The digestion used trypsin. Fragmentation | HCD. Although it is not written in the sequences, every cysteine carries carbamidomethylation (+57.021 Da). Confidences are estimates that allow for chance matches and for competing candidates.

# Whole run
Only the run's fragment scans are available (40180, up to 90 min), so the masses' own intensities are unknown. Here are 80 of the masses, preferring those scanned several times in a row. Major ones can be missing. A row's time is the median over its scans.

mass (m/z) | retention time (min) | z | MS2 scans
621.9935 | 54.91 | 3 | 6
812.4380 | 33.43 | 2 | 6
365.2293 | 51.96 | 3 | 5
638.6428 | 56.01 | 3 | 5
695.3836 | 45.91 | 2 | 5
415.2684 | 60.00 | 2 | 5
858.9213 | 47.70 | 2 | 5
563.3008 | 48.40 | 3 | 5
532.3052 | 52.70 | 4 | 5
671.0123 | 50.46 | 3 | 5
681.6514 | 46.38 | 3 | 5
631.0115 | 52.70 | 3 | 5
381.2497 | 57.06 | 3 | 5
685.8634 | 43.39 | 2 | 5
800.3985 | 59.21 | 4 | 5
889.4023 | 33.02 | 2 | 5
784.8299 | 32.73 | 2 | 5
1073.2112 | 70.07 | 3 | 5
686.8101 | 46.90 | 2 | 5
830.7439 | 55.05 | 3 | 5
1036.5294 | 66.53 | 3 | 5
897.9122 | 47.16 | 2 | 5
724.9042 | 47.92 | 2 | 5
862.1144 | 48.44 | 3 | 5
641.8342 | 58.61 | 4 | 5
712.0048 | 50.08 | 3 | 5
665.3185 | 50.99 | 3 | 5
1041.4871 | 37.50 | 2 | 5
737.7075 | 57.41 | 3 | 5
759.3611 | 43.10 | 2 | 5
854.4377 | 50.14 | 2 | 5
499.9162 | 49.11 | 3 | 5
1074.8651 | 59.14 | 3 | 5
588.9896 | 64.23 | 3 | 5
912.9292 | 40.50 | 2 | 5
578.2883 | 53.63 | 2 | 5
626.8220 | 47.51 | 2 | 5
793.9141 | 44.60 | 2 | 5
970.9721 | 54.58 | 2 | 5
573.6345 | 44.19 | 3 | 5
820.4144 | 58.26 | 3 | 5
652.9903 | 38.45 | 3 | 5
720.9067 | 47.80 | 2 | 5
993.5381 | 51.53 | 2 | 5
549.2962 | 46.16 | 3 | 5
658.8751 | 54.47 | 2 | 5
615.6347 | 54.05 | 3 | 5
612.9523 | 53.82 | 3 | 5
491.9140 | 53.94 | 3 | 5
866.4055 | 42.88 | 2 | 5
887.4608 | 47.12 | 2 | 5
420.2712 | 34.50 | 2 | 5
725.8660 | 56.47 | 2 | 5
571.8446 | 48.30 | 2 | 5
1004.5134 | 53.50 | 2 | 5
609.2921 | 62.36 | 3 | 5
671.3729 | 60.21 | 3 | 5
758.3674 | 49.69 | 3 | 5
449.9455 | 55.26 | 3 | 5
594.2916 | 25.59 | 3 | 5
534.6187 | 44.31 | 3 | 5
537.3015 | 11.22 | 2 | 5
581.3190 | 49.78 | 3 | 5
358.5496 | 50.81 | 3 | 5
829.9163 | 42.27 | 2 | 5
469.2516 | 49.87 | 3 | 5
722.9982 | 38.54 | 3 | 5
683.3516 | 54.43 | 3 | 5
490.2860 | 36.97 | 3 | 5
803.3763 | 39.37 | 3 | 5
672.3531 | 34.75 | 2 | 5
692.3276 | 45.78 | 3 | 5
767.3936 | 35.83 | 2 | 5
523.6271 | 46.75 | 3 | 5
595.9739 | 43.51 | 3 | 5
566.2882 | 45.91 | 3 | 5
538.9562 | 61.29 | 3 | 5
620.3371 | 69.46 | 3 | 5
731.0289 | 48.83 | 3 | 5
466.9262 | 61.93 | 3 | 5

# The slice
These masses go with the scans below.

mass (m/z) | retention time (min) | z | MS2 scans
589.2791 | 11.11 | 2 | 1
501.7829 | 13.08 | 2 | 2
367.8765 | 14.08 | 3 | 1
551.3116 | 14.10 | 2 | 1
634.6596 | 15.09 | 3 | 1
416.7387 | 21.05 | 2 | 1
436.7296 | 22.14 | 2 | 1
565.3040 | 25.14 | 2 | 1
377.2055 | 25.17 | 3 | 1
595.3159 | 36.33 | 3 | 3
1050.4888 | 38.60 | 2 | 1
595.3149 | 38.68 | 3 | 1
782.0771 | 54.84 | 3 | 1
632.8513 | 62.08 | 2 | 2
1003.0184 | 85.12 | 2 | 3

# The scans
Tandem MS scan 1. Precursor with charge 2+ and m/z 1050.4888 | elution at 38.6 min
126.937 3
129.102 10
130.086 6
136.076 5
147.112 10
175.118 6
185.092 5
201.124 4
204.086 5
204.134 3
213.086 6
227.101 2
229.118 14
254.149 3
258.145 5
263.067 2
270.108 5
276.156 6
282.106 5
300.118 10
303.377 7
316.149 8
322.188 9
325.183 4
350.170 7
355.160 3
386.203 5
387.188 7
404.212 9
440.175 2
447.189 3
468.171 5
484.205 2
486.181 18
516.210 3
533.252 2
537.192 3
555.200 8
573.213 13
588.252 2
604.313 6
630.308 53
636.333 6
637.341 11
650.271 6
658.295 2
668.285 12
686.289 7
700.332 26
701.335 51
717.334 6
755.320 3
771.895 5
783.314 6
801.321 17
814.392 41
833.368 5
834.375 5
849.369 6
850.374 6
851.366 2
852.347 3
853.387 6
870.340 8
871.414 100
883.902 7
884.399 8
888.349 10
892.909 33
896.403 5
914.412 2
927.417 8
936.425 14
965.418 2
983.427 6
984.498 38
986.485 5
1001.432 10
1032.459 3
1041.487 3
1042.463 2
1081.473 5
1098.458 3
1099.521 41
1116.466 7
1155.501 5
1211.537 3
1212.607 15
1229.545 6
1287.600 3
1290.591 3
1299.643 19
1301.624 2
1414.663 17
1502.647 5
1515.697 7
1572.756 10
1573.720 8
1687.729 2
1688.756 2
Peptide: IDSPDGTDSLDLGPSPEQEK
Confidence: secure
Peak assignments: 871.414 y8+ | 630.308 y5+ | 1099.521 y10+ | 814.392 y7+ | 984.498 y9+ | 892.909 y17++ | 1299.643 y12+ | 486.181 int(PDGTD) | 1414.663 y13+ | 801.321 b8+ | 1212.607 y11+ | 229.118 b2+ | 936.425 y18++ | 573.213 int(PDGTDS) | 668.285 b7-H2O+ | 1572.756 y15+ | 147.112 y1+ | 888.349 b9+ | 1001.432 b10+ | 129.102 y1-H2O+ | 300.118 int(DSP) | 404.212 y3+ | 884.399 y17-NH3++ | 870.340 b9-H2O+ | 316.149 b3+ | 927.417 y18-H2O++ | 1515.697 y14+ | 387.188 y3-NH3+ | 1116.466 b11+ | 686.289 b7+ | 883.902 y17-H2O++ | 983.427 b10-H2O+ | 130.086 y1-NH3+ | 717.334 y6+ | 1229.545 b12+ | 213.086 int(PD) | 783.314 b8-H2O+ | 276.156 y2+ | 270.108 int(PDG) | 258.145 y2-H2O+ | 386.203 y3-H2O+ | 282.106 int(DSP-H2O) | 185.092 int(SP) | 201.124 a2+ | 1041.487 prec-H2O++ | 1098.458 b11-H2O+ | 355.160 int(PEQ) | 1211.537 b12-H2O+ | 484.205 int(PEQE) | 227.101 int(PE) | 533.252 y4+

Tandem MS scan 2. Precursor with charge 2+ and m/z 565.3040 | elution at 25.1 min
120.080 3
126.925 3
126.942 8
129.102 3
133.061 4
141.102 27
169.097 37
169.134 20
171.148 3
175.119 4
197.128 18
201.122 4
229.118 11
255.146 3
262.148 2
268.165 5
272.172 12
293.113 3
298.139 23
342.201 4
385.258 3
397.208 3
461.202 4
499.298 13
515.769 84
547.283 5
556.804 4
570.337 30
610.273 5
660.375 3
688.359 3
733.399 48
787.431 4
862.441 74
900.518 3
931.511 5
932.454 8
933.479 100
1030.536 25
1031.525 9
Peptide: VPAEYANLPR
Confidence: secure
Peak assignments: 933.479 y8+ | 515.769 y9++ | 862.441 y7+ | 733.399 y6+ | 169.097 int(PA) | 570.337 y5+ | 141.102 int(PA-CO) | 1030.536 y9+ | 298.139 int(PAE) | 169.134 a2+ | 197.128 b2+ | 499.298 y4+ | 272.172 y2+ | 268.165 b3+ | 461.202 int(PAEY) | 175.119 y1+ | 397.208 b4+ | 255.146 y2-NH3+ | 385.258 y3+ | 293.113 int(EY)

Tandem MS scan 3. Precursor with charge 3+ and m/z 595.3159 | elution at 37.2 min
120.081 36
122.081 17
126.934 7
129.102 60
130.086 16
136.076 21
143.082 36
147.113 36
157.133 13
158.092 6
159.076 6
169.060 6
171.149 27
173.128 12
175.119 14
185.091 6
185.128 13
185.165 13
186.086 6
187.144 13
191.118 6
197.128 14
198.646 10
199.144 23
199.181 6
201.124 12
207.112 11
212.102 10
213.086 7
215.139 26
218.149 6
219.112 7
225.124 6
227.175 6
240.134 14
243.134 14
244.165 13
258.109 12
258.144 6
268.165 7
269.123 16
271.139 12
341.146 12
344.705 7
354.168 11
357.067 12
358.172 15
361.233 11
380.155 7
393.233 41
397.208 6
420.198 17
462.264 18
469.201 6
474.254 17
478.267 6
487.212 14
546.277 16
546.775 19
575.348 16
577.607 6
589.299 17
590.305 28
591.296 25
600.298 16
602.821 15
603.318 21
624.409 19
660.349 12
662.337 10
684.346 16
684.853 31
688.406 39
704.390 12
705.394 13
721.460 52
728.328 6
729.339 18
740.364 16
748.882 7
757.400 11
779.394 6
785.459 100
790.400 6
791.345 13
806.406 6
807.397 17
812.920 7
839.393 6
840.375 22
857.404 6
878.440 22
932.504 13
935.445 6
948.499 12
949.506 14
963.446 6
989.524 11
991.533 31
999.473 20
Peptide: AAQELEKNDPPIM[Oxidation]LAK
Confidence: probable
Peak assignments: 785.459 y7+ | 129.102 y1-H2O+ | 721.460 y7-CH4SO+ | 393.233 y7++ | 688.406 y6+ | 143.082 b2+ | 147.113 y1+ | 999.473 b9+ | 624.409 y6-CH4SO+ | 130.086 y1-NH3+ | 358.172 int(KND) | 487.212 int(EKND) | 201.124 y2-NH3+ | 271.139 b3+ | 361.233 y7-CH4SO++ | 757.400 y13++ | 812.920 y14-NH3++ | 748.882 y13-NH3++ | 344.705 y6++ | 478.267 y4+ | 218.149 y2+

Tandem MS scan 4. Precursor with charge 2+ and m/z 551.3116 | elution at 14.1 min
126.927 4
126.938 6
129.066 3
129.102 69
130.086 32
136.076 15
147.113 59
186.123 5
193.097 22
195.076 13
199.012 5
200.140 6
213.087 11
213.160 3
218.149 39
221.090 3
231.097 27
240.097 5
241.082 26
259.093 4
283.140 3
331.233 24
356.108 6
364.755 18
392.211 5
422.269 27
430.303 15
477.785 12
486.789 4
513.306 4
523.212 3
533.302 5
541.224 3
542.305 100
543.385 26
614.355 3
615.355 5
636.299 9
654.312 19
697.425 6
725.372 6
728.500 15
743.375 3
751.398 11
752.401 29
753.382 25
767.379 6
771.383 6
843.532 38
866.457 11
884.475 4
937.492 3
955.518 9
Peptide: EEDGKLVLAK
Confidence: secure
Peak assignments: 542.305 prec-H2O++ | 129.102 y1-H2O+ | 147.113 y1+ | 218.149 y2+ | 843.532 y8+ | 130.086 y1-NH3+ | 422.269 y8++ | 231.097 a2+ | 543.385 y5+ | 241.082 b2-H2O+ | 753.382 b7-H2O+ | 331.233 y3+ | 654.312 b6-H2O+ | 364.755 y7++ | 430.303 y4+ | 728.500 y7+ | 477.785 y9-H2O++ | 866.457 b8-H2O+ | 955.518 b9+ | 356.108 b3-H2O+ | 771.383 b7+ | 200.140 y2-H2O+ | 186.123 int(GK) | 884.475 b8+ | 486.789 y9++ | 259.093 b2+ | 937.492 b9-H2O+ | 541.224 b5-H2O+ | 213.160 int(LV)

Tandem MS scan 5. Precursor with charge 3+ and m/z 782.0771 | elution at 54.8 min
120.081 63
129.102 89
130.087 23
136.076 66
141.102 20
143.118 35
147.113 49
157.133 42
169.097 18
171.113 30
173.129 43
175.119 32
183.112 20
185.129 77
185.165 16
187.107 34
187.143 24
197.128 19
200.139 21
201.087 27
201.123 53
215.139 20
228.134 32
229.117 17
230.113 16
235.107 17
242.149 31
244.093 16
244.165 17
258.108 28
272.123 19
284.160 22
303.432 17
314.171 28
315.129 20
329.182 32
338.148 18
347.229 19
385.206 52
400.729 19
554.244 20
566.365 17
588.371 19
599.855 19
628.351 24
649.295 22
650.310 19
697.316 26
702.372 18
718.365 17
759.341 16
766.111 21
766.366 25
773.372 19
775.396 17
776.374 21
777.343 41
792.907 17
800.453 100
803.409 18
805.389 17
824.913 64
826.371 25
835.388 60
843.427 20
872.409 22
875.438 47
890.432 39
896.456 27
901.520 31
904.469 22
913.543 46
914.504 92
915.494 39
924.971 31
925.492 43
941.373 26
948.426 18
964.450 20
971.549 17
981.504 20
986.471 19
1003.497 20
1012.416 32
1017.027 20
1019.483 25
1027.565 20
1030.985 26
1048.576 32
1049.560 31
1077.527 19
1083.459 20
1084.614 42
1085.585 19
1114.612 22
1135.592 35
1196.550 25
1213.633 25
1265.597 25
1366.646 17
Peptide: VTEM[Oxidation]TQALLQEGINPDQLTVK
Confidence: secure
Peak assignments: 800.453 y7+ | 914.504 y8+ | 129.102 y1-H2O+ | 201.123 b2+ | 147.113 y1+ | 173.129 a2+ | 925.492 y17-H2O++ | 777.343 b7+ | 890.432 b8+ | 1213.633 y11+ | 130.087 y1-NH3+ | 872.409 b8-H2O+ | 315.129 int(QEG) | 183.112 b2-H2O+ | 1027.565 y9+ | 400.729 y7++ | 588.371 y5+ | 347.229 y3+ | 759.341 b7-H2O+

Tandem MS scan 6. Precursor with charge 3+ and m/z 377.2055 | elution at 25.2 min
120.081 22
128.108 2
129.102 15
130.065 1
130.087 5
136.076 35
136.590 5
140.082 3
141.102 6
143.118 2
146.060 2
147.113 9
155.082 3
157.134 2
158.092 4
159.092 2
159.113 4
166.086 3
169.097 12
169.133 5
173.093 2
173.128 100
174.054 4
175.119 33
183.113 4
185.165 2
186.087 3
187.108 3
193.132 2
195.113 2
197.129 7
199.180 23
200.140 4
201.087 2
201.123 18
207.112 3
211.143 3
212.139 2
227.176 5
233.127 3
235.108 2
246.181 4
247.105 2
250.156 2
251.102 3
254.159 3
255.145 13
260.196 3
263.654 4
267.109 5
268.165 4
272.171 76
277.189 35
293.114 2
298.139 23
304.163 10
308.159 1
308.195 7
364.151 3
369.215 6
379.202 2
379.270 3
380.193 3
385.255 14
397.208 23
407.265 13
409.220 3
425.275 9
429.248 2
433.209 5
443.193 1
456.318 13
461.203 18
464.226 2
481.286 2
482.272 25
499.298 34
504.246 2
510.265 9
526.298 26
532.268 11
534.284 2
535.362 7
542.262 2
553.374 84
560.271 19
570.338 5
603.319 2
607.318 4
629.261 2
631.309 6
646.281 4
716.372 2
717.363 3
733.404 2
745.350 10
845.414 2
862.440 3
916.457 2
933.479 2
Same neutral mass as scan 2, in a different charge state and at about the same time. The peaks in common include that scan's y1+, y2+, y3+, y4+, y5+, y6+, y7+ and y8+.
Peptide: VPAEYANLPR
Confidence: secure
Peak assignments: 272.171 y2+ | 136.076 Imm-Y | 499.298 y4+ | 175.119 y1+ | 482.272 y4-NH3+ | 298.139 int(PAE) | 397.208 b4+ | 560.271 b5+ | 461.203 int(PAEY) | 385.255 y3+ | 255.145 y2-NH3+ | 745.350 b7+ | 197.129 b2+ | 631.309 b6+ | 369.215 a4+ | 570.338 y5+ | 169.133 a2+ | 136.590 y2++ | 268.165 b3+ | 646.281 int(PAEYAN) | 158.092 y1-NH3+ | 254.159 y2-H2O+ | 862.440 y7+ | 364.151 int(AEY) | 916.457 y8-NH3+ | 933.479 y8+ | 250.156 y4++ | 716.372 y6-NH3+ | 481.286 y4-H2O+ | 542.262 b5-H2O+ | 845.414 y7-NH3+ | 193.132 y3++ | 733.404 y6+

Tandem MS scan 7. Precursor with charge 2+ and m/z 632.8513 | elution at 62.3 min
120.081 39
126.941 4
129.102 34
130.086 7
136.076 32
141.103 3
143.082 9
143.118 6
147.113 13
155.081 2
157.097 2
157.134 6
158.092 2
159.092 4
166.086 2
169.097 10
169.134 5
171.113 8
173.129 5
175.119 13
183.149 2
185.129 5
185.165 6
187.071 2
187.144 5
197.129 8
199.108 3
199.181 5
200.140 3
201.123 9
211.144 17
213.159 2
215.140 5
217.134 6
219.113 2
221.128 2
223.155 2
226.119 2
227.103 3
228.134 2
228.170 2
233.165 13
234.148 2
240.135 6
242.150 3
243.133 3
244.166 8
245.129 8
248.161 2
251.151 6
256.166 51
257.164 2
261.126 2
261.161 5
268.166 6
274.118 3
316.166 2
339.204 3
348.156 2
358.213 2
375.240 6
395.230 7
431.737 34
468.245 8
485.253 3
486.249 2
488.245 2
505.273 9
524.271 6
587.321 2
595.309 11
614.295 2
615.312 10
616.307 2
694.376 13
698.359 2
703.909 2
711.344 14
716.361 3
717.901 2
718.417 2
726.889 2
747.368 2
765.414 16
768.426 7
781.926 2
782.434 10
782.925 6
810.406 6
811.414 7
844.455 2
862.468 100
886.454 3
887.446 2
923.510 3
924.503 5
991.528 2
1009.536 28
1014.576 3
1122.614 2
Peptide: AAIFPAVAEFTK
Confidence: secure
Peak assignments: 862.468 y8+ | 256.166 b3+ | 120.081 Imm-F | 431.737 y8++ | 129.102 y1-H2O+ | 1009.536 y9+ | 765.414 y7+ | 147.113 y1+ | 694.376 y6+ | 233.165 int(IF-CO) | 595.309 y5+ | 169.097 int(PA) | 615.312 int(PAVAEF) | 505.273 y9++ | 143.082 b2+ | 468.245 int(PAVAE) | 171.113 int(AV) | 245.129 int(FP) | 395.230 y3+ | 130.086 y1-NH3+ | 524.271 y4+ | 268.166 int(PAV) | 157.134 int(AI-CO) | 217.134 int(FP-CO) | 143.118 int(AV-CO) | 185.129 int(AI) | 261.161 int(IF) | 242.150 int(AVA) | 141.103 int(PA-CO) | 339.204 int(PAVA) | 844.455 y8-H2O+ | 316.166 int(FPA) | 1122.614 y10+ | 348.156 int(AEF) | 358.213 int(IFP) | 248.161 y2+ | 228.170 a3+ | 991.528 y9-H2O+

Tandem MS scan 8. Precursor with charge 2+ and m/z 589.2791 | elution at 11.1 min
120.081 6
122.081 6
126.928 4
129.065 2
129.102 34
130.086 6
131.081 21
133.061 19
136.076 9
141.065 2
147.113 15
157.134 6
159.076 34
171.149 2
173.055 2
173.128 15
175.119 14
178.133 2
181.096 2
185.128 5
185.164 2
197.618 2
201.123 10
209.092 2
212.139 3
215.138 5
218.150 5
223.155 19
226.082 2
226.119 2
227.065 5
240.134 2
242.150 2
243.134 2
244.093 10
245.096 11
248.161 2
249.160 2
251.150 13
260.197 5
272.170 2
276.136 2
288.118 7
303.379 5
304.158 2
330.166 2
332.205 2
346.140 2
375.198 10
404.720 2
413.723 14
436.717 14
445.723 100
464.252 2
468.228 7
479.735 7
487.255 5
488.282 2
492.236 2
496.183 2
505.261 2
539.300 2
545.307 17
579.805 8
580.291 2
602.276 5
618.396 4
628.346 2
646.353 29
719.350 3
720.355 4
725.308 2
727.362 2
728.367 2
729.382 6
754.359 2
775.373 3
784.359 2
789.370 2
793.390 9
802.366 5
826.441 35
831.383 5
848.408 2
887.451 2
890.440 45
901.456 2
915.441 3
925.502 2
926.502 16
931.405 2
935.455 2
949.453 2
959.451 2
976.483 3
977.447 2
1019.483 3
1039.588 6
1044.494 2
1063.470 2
Peptide: SAEPM[Oxidation]TGIAER
Confidence: secure
Peak assignments: 445.723 y8++ | 890.440 y8+ | 826.441 y8-CH4SO+ | 159.076 b2+ | 646.353 y6+ | 131.081 a2+ | 545.307 y5+ | 175.119 y1+ | 413.723 y8-CH4SO++ | 436.717 y8-H2O++ | 245.096 int(PM[Oxidation]) | 375.198 y3+ | 793.390 y7+ | 288.118 b3+ | 157.134 int(IA-CO) | 185.128 int(IA) | 1019.483 y9+ | 775.373 y7-H2O+ | 628.346 y6-H2O+ | 304.158 y2+ | 488.282 y4+ | 141.065 b2-H2O+ | 242.150 int(GIA) | 346.140 int(PM[Oxidation]T)

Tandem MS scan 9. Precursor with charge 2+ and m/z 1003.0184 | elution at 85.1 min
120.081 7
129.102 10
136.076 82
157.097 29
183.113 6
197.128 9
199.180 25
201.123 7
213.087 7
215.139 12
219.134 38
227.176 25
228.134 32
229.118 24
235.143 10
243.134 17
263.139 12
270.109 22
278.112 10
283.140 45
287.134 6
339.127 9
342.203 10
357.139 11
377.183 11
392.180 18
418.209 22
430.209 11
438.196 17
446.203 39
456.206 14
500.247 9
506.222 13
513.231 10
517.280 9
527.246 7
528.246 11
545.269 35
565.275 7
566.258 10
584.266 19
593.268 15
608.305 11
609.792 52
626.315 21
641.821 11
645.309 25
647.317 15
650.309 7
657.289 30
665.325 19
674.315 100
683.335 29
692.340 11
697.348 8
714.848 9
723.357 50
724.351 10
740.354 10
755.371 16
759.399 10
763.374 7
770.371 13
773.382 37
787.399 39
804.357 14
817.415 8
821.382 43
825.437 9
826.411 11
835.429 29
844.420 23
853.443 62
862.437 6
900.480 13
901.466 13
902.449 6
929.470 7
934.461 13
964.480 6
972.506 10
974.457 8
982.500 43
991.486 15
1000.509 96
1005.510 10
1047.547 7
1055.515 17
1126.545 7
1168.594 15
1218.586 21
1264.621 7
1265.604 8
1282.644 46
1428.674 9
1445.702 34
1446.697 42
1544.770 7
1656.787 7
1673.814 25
Peptide: GVAPDGSVGLFPANYVEIIS
Confidence: secure
Peak assignments: 674.315 int(PANYVE) | 1000.509 b11+ | 136.076 Imm-Y | 853.443 b10+ | 1282.644 b14+ | 283.140 int(PAN) | 982.500 b11-H2O+ | 1446.697 b15+ 13C | 446.203 int(PANY) | 219.134 y2+ | 545.269 int(PANYV) | 1445.702 b15+ | 228.134 b3+ | 157.097 b2+ | 683.335 b8+ | 835.429 b10-H2O+ | 1673.814 b17+ | 270.109 int(PDG) | 665.325 b8-H2O+ | 584.266 b7+ | 392.180 int(YVE) | 1168.594 b13+ | 456.206 int(PDGSV) | 506.222 int(NYVE) | 377.183 int(NYV) | 430.209 int(FPAN) | 357.139 int(PDGS) | 129.102 a2+ | 740.354 b9+ | 566.258 b7-H2O+ | 513.231 int(PDGSVG) | 342.203 int(VEI) | 1428.674 b15-NH3+ | 1265.604 b14-NH3+ | 1544.770 b16+ | 201.123 y2-H2O+ | 1264.621 b14-H2O+ | 1656.787 b17-NH3+ | 120.081 Imm-F

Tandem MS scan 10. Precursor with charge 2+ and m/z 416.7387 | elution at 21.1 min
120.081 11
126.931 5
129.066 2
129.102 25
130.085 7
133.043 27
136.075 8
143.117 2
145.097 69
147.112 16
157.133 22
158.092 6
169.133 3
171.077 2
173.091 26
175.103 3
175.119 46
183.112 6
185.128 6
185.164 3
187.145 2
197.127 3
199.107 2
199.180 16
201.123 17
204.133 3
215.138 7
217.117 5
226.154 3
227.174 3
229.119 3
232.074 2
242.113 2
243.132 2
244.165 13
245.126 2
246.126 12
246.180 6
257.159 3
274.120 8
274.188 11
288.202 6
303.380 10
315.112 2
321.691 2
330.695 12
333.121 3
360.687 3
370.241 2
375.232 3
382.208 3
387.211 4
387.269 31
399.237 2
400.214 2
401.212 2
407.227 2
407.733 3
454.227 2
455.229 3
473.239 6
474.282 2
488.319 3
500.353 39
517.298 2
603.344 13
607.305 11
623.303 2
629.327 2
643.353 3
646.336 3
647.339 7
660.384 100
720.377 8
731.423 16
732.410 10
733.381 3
Peptide: TACLLVR
Confidence: secure
Peak assignments: 660.384 y5+ | 145.097 a2+ | 175.119 y1+ | 500.353 y4+ | 387.269 y3+ | 133.043 Imm-C(cam) | 173.091 b2+ | 199.180 int(LL-CO) | 731.423 y6+ | 330.695 y5++ | 246.126 int(CL-CO) | 274.188 y2+ | 274.120 int(CL) | 158.092 y1-NH3+ | 333.121 b3+ | 643.353 y5-NH3+ | 407.733 prec-H2O++ | 227.174 int(LL) | 257.159 y2-NH3+ | 232.074 int(AC) | 315.112 b3-H2O+ | 370.241 y3-NH3+

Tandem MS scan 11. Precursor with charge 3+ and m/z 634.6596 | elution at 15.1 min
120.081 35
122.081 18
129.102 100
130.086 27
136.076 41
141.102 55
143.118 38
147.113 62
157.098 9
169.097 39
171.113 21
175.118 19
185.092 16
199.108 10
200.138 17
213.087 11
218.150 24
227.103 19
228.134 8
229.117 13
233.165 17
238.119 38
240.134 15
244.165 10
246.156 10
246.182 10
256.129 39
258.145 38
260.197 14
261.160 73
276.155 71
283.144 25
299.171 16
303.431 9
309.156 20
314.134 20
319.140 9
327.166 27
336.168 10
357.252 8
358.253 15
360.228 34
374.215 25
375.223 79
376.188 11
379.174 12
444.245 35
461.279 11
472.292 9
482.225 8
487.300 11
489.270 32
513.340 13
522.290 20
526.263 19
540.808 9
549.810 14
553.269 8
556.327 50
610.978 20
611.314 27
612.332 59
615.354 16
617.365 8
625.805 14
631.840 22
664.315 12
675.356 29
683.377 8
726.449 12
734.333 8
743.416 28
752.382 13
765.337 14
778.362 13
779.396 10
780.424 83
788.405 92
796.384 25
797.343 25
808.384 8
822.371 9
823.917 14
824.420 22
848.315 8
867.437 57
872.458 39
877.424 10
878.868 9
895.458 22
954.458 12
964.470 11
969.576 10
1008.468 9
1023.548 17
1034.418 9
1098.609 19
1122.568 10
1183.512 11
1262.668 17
Peptide: APSAPESPAAKDPAPAPEAK
Confidence: secure
Peak assignments: 129.102 y1-H2O+ | 788.405 y16++ | 780.424 y8+ | 147.113 y1+ | 612.332 y6+ | 867.437 y18++ | 141.102 a2+ | 256.129 b3+ | 169.097 b2+ | 238.119 b3-H2O+ | 258.145 y5++ | 444.245 y4+ | 675.356 y14++ | 130.086 y1-NH3+ | 327.166 b4+ | 611.314 y19+++ 13C | 218.150 y2+ | 895.458 y9+ | 631.840 y13++ | 824.420 y17++ 13C | 314.134 int(PES) | 610.978 y19+++ | 309.156 b4-H2O+ | 1262.668 y13+ | 200.138 y2-H2O+ | 1023.548 y10+ | 299.171 a4+ | 240.134 int(PAA) | 823.917 y17++ | 779.396 y16-H2O++ | 808.384 b9+ | 683.377 y7+ | 482.225 int(PSAPE) | 228.134 a3+

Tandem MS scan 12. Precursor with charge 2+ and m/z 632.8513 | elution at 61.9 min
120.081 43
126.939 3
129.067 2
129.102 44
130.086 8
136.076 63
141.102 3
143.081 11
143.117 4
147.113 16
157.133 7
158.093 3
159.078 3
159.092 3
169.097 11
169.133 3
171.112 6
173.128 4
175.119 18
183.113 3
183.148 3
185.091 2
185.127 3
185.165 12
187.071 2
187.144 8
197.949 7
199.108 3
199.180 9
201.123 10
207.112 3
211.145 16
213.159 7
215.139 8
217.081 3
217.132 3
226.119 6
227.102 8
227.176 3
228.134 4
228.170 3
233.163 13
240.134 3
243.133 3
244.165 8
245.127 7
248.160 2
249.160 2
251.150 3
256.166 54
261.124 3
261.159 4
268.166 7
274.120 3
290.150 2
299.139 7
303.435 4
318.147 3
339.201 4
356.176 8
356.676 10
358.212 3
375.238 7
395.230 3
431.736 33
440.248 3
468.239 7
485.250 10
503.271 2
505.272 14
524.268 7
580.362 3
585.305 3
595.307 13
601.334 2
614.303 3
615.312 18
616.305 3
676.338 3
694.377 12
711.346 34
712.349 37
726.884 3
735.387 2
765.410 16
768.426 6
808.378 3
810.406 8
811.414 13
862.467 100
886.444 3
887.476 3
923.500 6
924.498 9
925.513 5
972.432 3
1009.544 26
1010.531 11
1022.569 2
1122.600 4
The same precursor as scan 7 and at about the same time. Shared peaks include that scan's y4+, y5+, y6+, y7+, y8+, y8++, y9+ and y9++.
Peptide: AAIFPAVAEFTK
Confidence: secure
Peak assignments: 862.467 y8+ | 256.166 b3+ | 129.102 y1-H2O+ | 120.081 Imm-F | 431.736 y8++ | 1009.544 y9+ | 615.312 int(PAVAEF) | 765.410 y7+ | 147.113 y1+ | 505.272 y9++ | 595.307 y5+ | 694.377 y6+ | 143.081 b2+ | 130.086 y1-NH3+ | 524.268 y4+ | 268.166 int(PAV) | 339.201 int(PAVA) | 228.170 a3+ | 395.230 y3+ | 358.212 int(IFP) | 248.160 y2+
Probably co-isolated: VAM[Oxidation]LATM[Oxidation]GYIVPEYFR, 3+, precursor 631.65. Ions: 171.112 b2+ | 175.119 y1+ | 318.147 b3+ | 485.250 y3+ | 711.346 y5+ | 923.500 y7+

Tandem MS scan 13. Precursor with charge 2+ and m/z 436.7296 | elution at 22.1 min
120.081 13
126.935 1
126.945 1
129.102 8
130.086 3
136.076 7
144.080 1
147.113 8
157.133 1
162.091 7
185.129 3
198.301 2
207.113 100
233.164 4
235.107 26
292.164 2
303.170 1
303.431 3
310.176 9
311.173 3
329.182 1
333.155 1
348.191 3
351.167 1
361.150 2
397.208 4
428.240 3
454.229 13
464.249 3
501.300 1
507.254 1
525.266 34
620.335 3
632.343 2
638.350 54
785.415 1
Peptide: SFLAGSYK
Confidence: secure
Peak assignments: 207.113 a2+ | 638.350 y6+ | 525.266 y5+ | 235.107 b2+ | 454.229 y4+ | 120.081 Imm-F | 310.176 y2+ | 129.102 y1-H2O+ | 147.113 y1+ | 136.076 Imm-Y | 397.208 y3+ | 185.129 int(LA) | 130.086 y1-NH3+ | 620.335 y6-H2O+ | 348.191 b3+ | 292.164 y2-H2O+ | 507.254 y5-H2O+ | 329.182 int(LAGS) | 157.133 int(LA-CO) | 785.415 y7+

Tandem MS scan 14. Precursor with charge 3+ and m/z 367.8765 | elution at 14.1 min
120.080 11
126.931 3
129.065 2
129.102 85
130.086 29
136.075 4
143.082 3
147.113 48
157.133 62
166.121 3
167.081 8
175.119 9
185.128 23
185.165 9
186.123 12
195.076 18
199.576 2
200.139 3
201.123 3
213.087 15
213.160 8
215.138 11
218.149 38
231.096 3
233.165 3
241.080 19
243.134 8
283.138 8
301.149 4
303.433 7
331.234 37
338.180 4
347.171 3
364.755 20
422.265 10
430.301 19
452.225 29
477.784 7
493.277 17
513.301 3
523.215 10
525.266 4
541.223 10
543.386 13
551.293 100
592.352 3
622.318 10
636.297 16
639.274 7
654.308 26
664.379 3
Same neutral mass as scan 4, in a different charge state and at about the same time. The peaks in common include that scan's y1+, y2+, y3+, y4+, y5+, y7++ and y8++.
Peptide: EEDGKLVLAK
Confidence: secure
Peak assignments: 129.102 y1-H2O+ | 147.113 y1+ | 218.149 y2+ | 331.234 y3+ | 130.086 y1-NH3+ | 654.308 b6-H2O+ | 364.755 y7++ | 430.301 y4+ | 241.080 b2-H2O+ | 543.386 y5+ | 541.223 b5-H2O+ | 422.265 y8++ | 477.784 y9-H2O++ | 301.149 int(DGK) | 200.139 y2-H2O+ | 166.121 y3++ | 231.096 a2+ | 201.123 y2-NH3+

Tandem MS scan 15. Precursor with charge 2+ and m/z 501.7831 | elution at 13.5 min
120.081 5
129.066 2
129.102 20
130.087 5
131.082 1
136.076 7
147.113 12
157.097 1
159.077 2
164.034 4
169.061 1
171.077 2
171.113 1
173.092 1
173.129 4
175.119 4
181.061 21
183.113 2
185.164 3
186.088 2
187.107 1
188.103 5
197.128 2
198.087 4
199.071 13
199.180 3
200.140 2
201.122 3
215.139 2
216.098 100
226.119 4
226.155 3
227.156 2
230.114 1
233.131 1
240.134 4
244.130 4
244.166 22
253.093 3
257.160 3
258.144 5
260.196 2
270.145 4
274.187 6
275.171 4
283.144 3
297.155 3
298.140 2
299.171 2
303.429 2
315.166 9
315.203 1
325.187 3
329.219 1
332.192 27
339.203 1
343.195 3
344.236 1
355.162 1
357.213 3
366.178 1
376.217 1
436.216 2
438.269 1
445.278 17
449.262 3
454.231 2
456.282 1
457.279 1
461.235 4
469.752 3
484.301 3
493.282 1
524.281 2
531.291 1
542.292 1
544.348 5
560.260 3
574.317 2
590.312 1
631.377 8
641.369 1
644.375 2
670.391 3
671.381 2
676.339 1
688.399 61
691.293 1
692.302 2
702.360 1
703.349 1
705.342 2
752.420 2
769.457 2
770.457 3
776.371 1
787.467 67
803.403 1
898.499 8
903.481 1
Peptide: SQVGSVIGQK
Confidence: secure
Peak assignments: 216.098 b2+ | 787.467 y8+ | 688.399 y7+ | 332.192 y3+ | 129.102 y1-H2O+ | 445.278 y4+ | 199.071 b2-NH3+ | 147.113 y1+ | 315.166 b3+ | 631.377 y6+ | 898.499 y9-NH3+ | 544.348 y5+ | 188.103 a2+ | 130.087 y1-NH3+ | 258.144 y2-NH3+ | 226.119 int(VGS-H2O) | 275.171 y2+ | 198.087 b2-H2O+ | 244.130 int(VGS) | 449.262 y9-H2O++ | 357.213 int(GSVI) | 257.160 y2-H2O+ | 670.391 y7-H2O+ | 343.195 int(VGSV) | 297.155 b3-H2O+ | 769.457 y8-H2O+ | 186.088 int(GQ) | 299.171 int(IGQ) | 298.140 b3-NH3+ | 355.162 b4-NH3+ | 187.107 int(SV) | 157.097 int(VG) | 171.113 int(IG)

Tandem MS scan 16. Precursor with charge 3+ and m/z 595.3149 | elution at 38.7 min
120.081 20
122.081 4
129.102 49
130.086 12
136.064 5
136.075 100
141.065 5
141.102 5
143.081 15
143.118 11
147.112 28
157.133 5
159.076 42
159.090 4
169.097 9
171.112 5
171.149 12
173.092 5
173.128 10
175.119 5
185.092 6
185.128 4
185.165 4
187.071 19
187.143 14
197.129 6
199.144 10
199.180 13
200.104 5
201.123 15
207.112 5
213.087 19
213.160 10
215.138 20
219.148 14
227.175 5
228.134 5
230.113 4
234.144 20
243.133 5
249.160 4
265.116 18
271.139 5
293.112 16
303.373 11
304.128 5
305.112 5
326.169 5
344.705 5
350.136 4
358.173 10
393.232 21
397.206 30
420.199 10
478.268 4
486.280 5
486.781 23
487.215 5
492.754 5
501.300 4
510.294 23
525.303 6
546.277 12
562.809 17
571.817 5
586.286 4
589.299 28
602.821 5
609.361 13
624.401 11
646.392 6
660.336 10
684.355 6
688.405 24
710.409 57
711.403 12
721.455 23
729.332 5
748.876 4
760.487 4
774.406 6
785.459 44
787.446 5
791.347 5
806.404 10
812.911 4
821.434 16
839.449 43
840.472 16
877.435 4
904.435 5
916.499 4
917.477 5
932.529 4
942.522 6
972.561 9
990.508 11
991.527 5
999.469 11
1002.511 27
The same precursor as scan 3, but 2 min later. Recurring here: scan 3's b3+, b9+, y1+, y4+, y6+, y6++, y7+ and y7++.
Peptide: AAQELEKNDPPIM[Oxidation]LAK
Confidence: probable
Peak assignments: 129.102 y1-H2O+ | 785.459 y7+ | 147.112 y1+ | 688.405 y6+ | 721.455 y7-CH4SO+ | 393.232 y7++ | 562.809 y10-H2O++ | 821.434 y14++ | 201.123 y2-NH3+ | 143.081 b2+ | 130.086 y1-NH3+ | 999.469 b9+ | 358.173 int(KND) | 571.817 y10++ | 271.139 b3+ | 487.215 int(EKND) | 344.705 y6++ | 478.268 y4+ | 812.911 y14-NH3++

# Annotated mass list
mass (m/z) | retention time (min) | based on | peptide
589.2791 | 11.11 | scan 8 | SAEPM[Oxidation]TGIAER
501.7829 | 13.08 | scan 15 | SQVGSVIGQK
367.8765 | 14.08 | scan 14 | EEDGKLVLAK
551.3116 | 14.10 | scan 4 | EEDGKLVLAK
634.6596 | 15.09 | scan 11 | APSAPESPAAKDPAPAPEAK
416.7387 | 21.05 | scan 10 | TACLLVR
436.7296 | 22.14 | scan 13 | SFLAGSYK
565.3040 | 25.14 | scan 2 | VPAEYANLPR
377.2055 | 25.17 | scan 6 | VPAEYANLPR
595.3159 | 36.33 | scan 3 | AAQELEKNDPPIM[Oxidation]LAK
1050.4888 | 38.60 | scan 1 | IDSPDGTDSLDLGPSPEQEK
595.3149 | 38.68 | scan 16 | AAQELEKNDPPIM[Oxidation]LAK
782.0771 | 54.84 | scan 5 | VTEM[Oxidation]TQALLQEGINPDQLTVK
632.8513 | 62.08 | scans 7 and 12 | AAIFPAVAEFTK
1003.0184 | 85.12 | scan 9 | GVAPDGSVGLFPANYVEIIS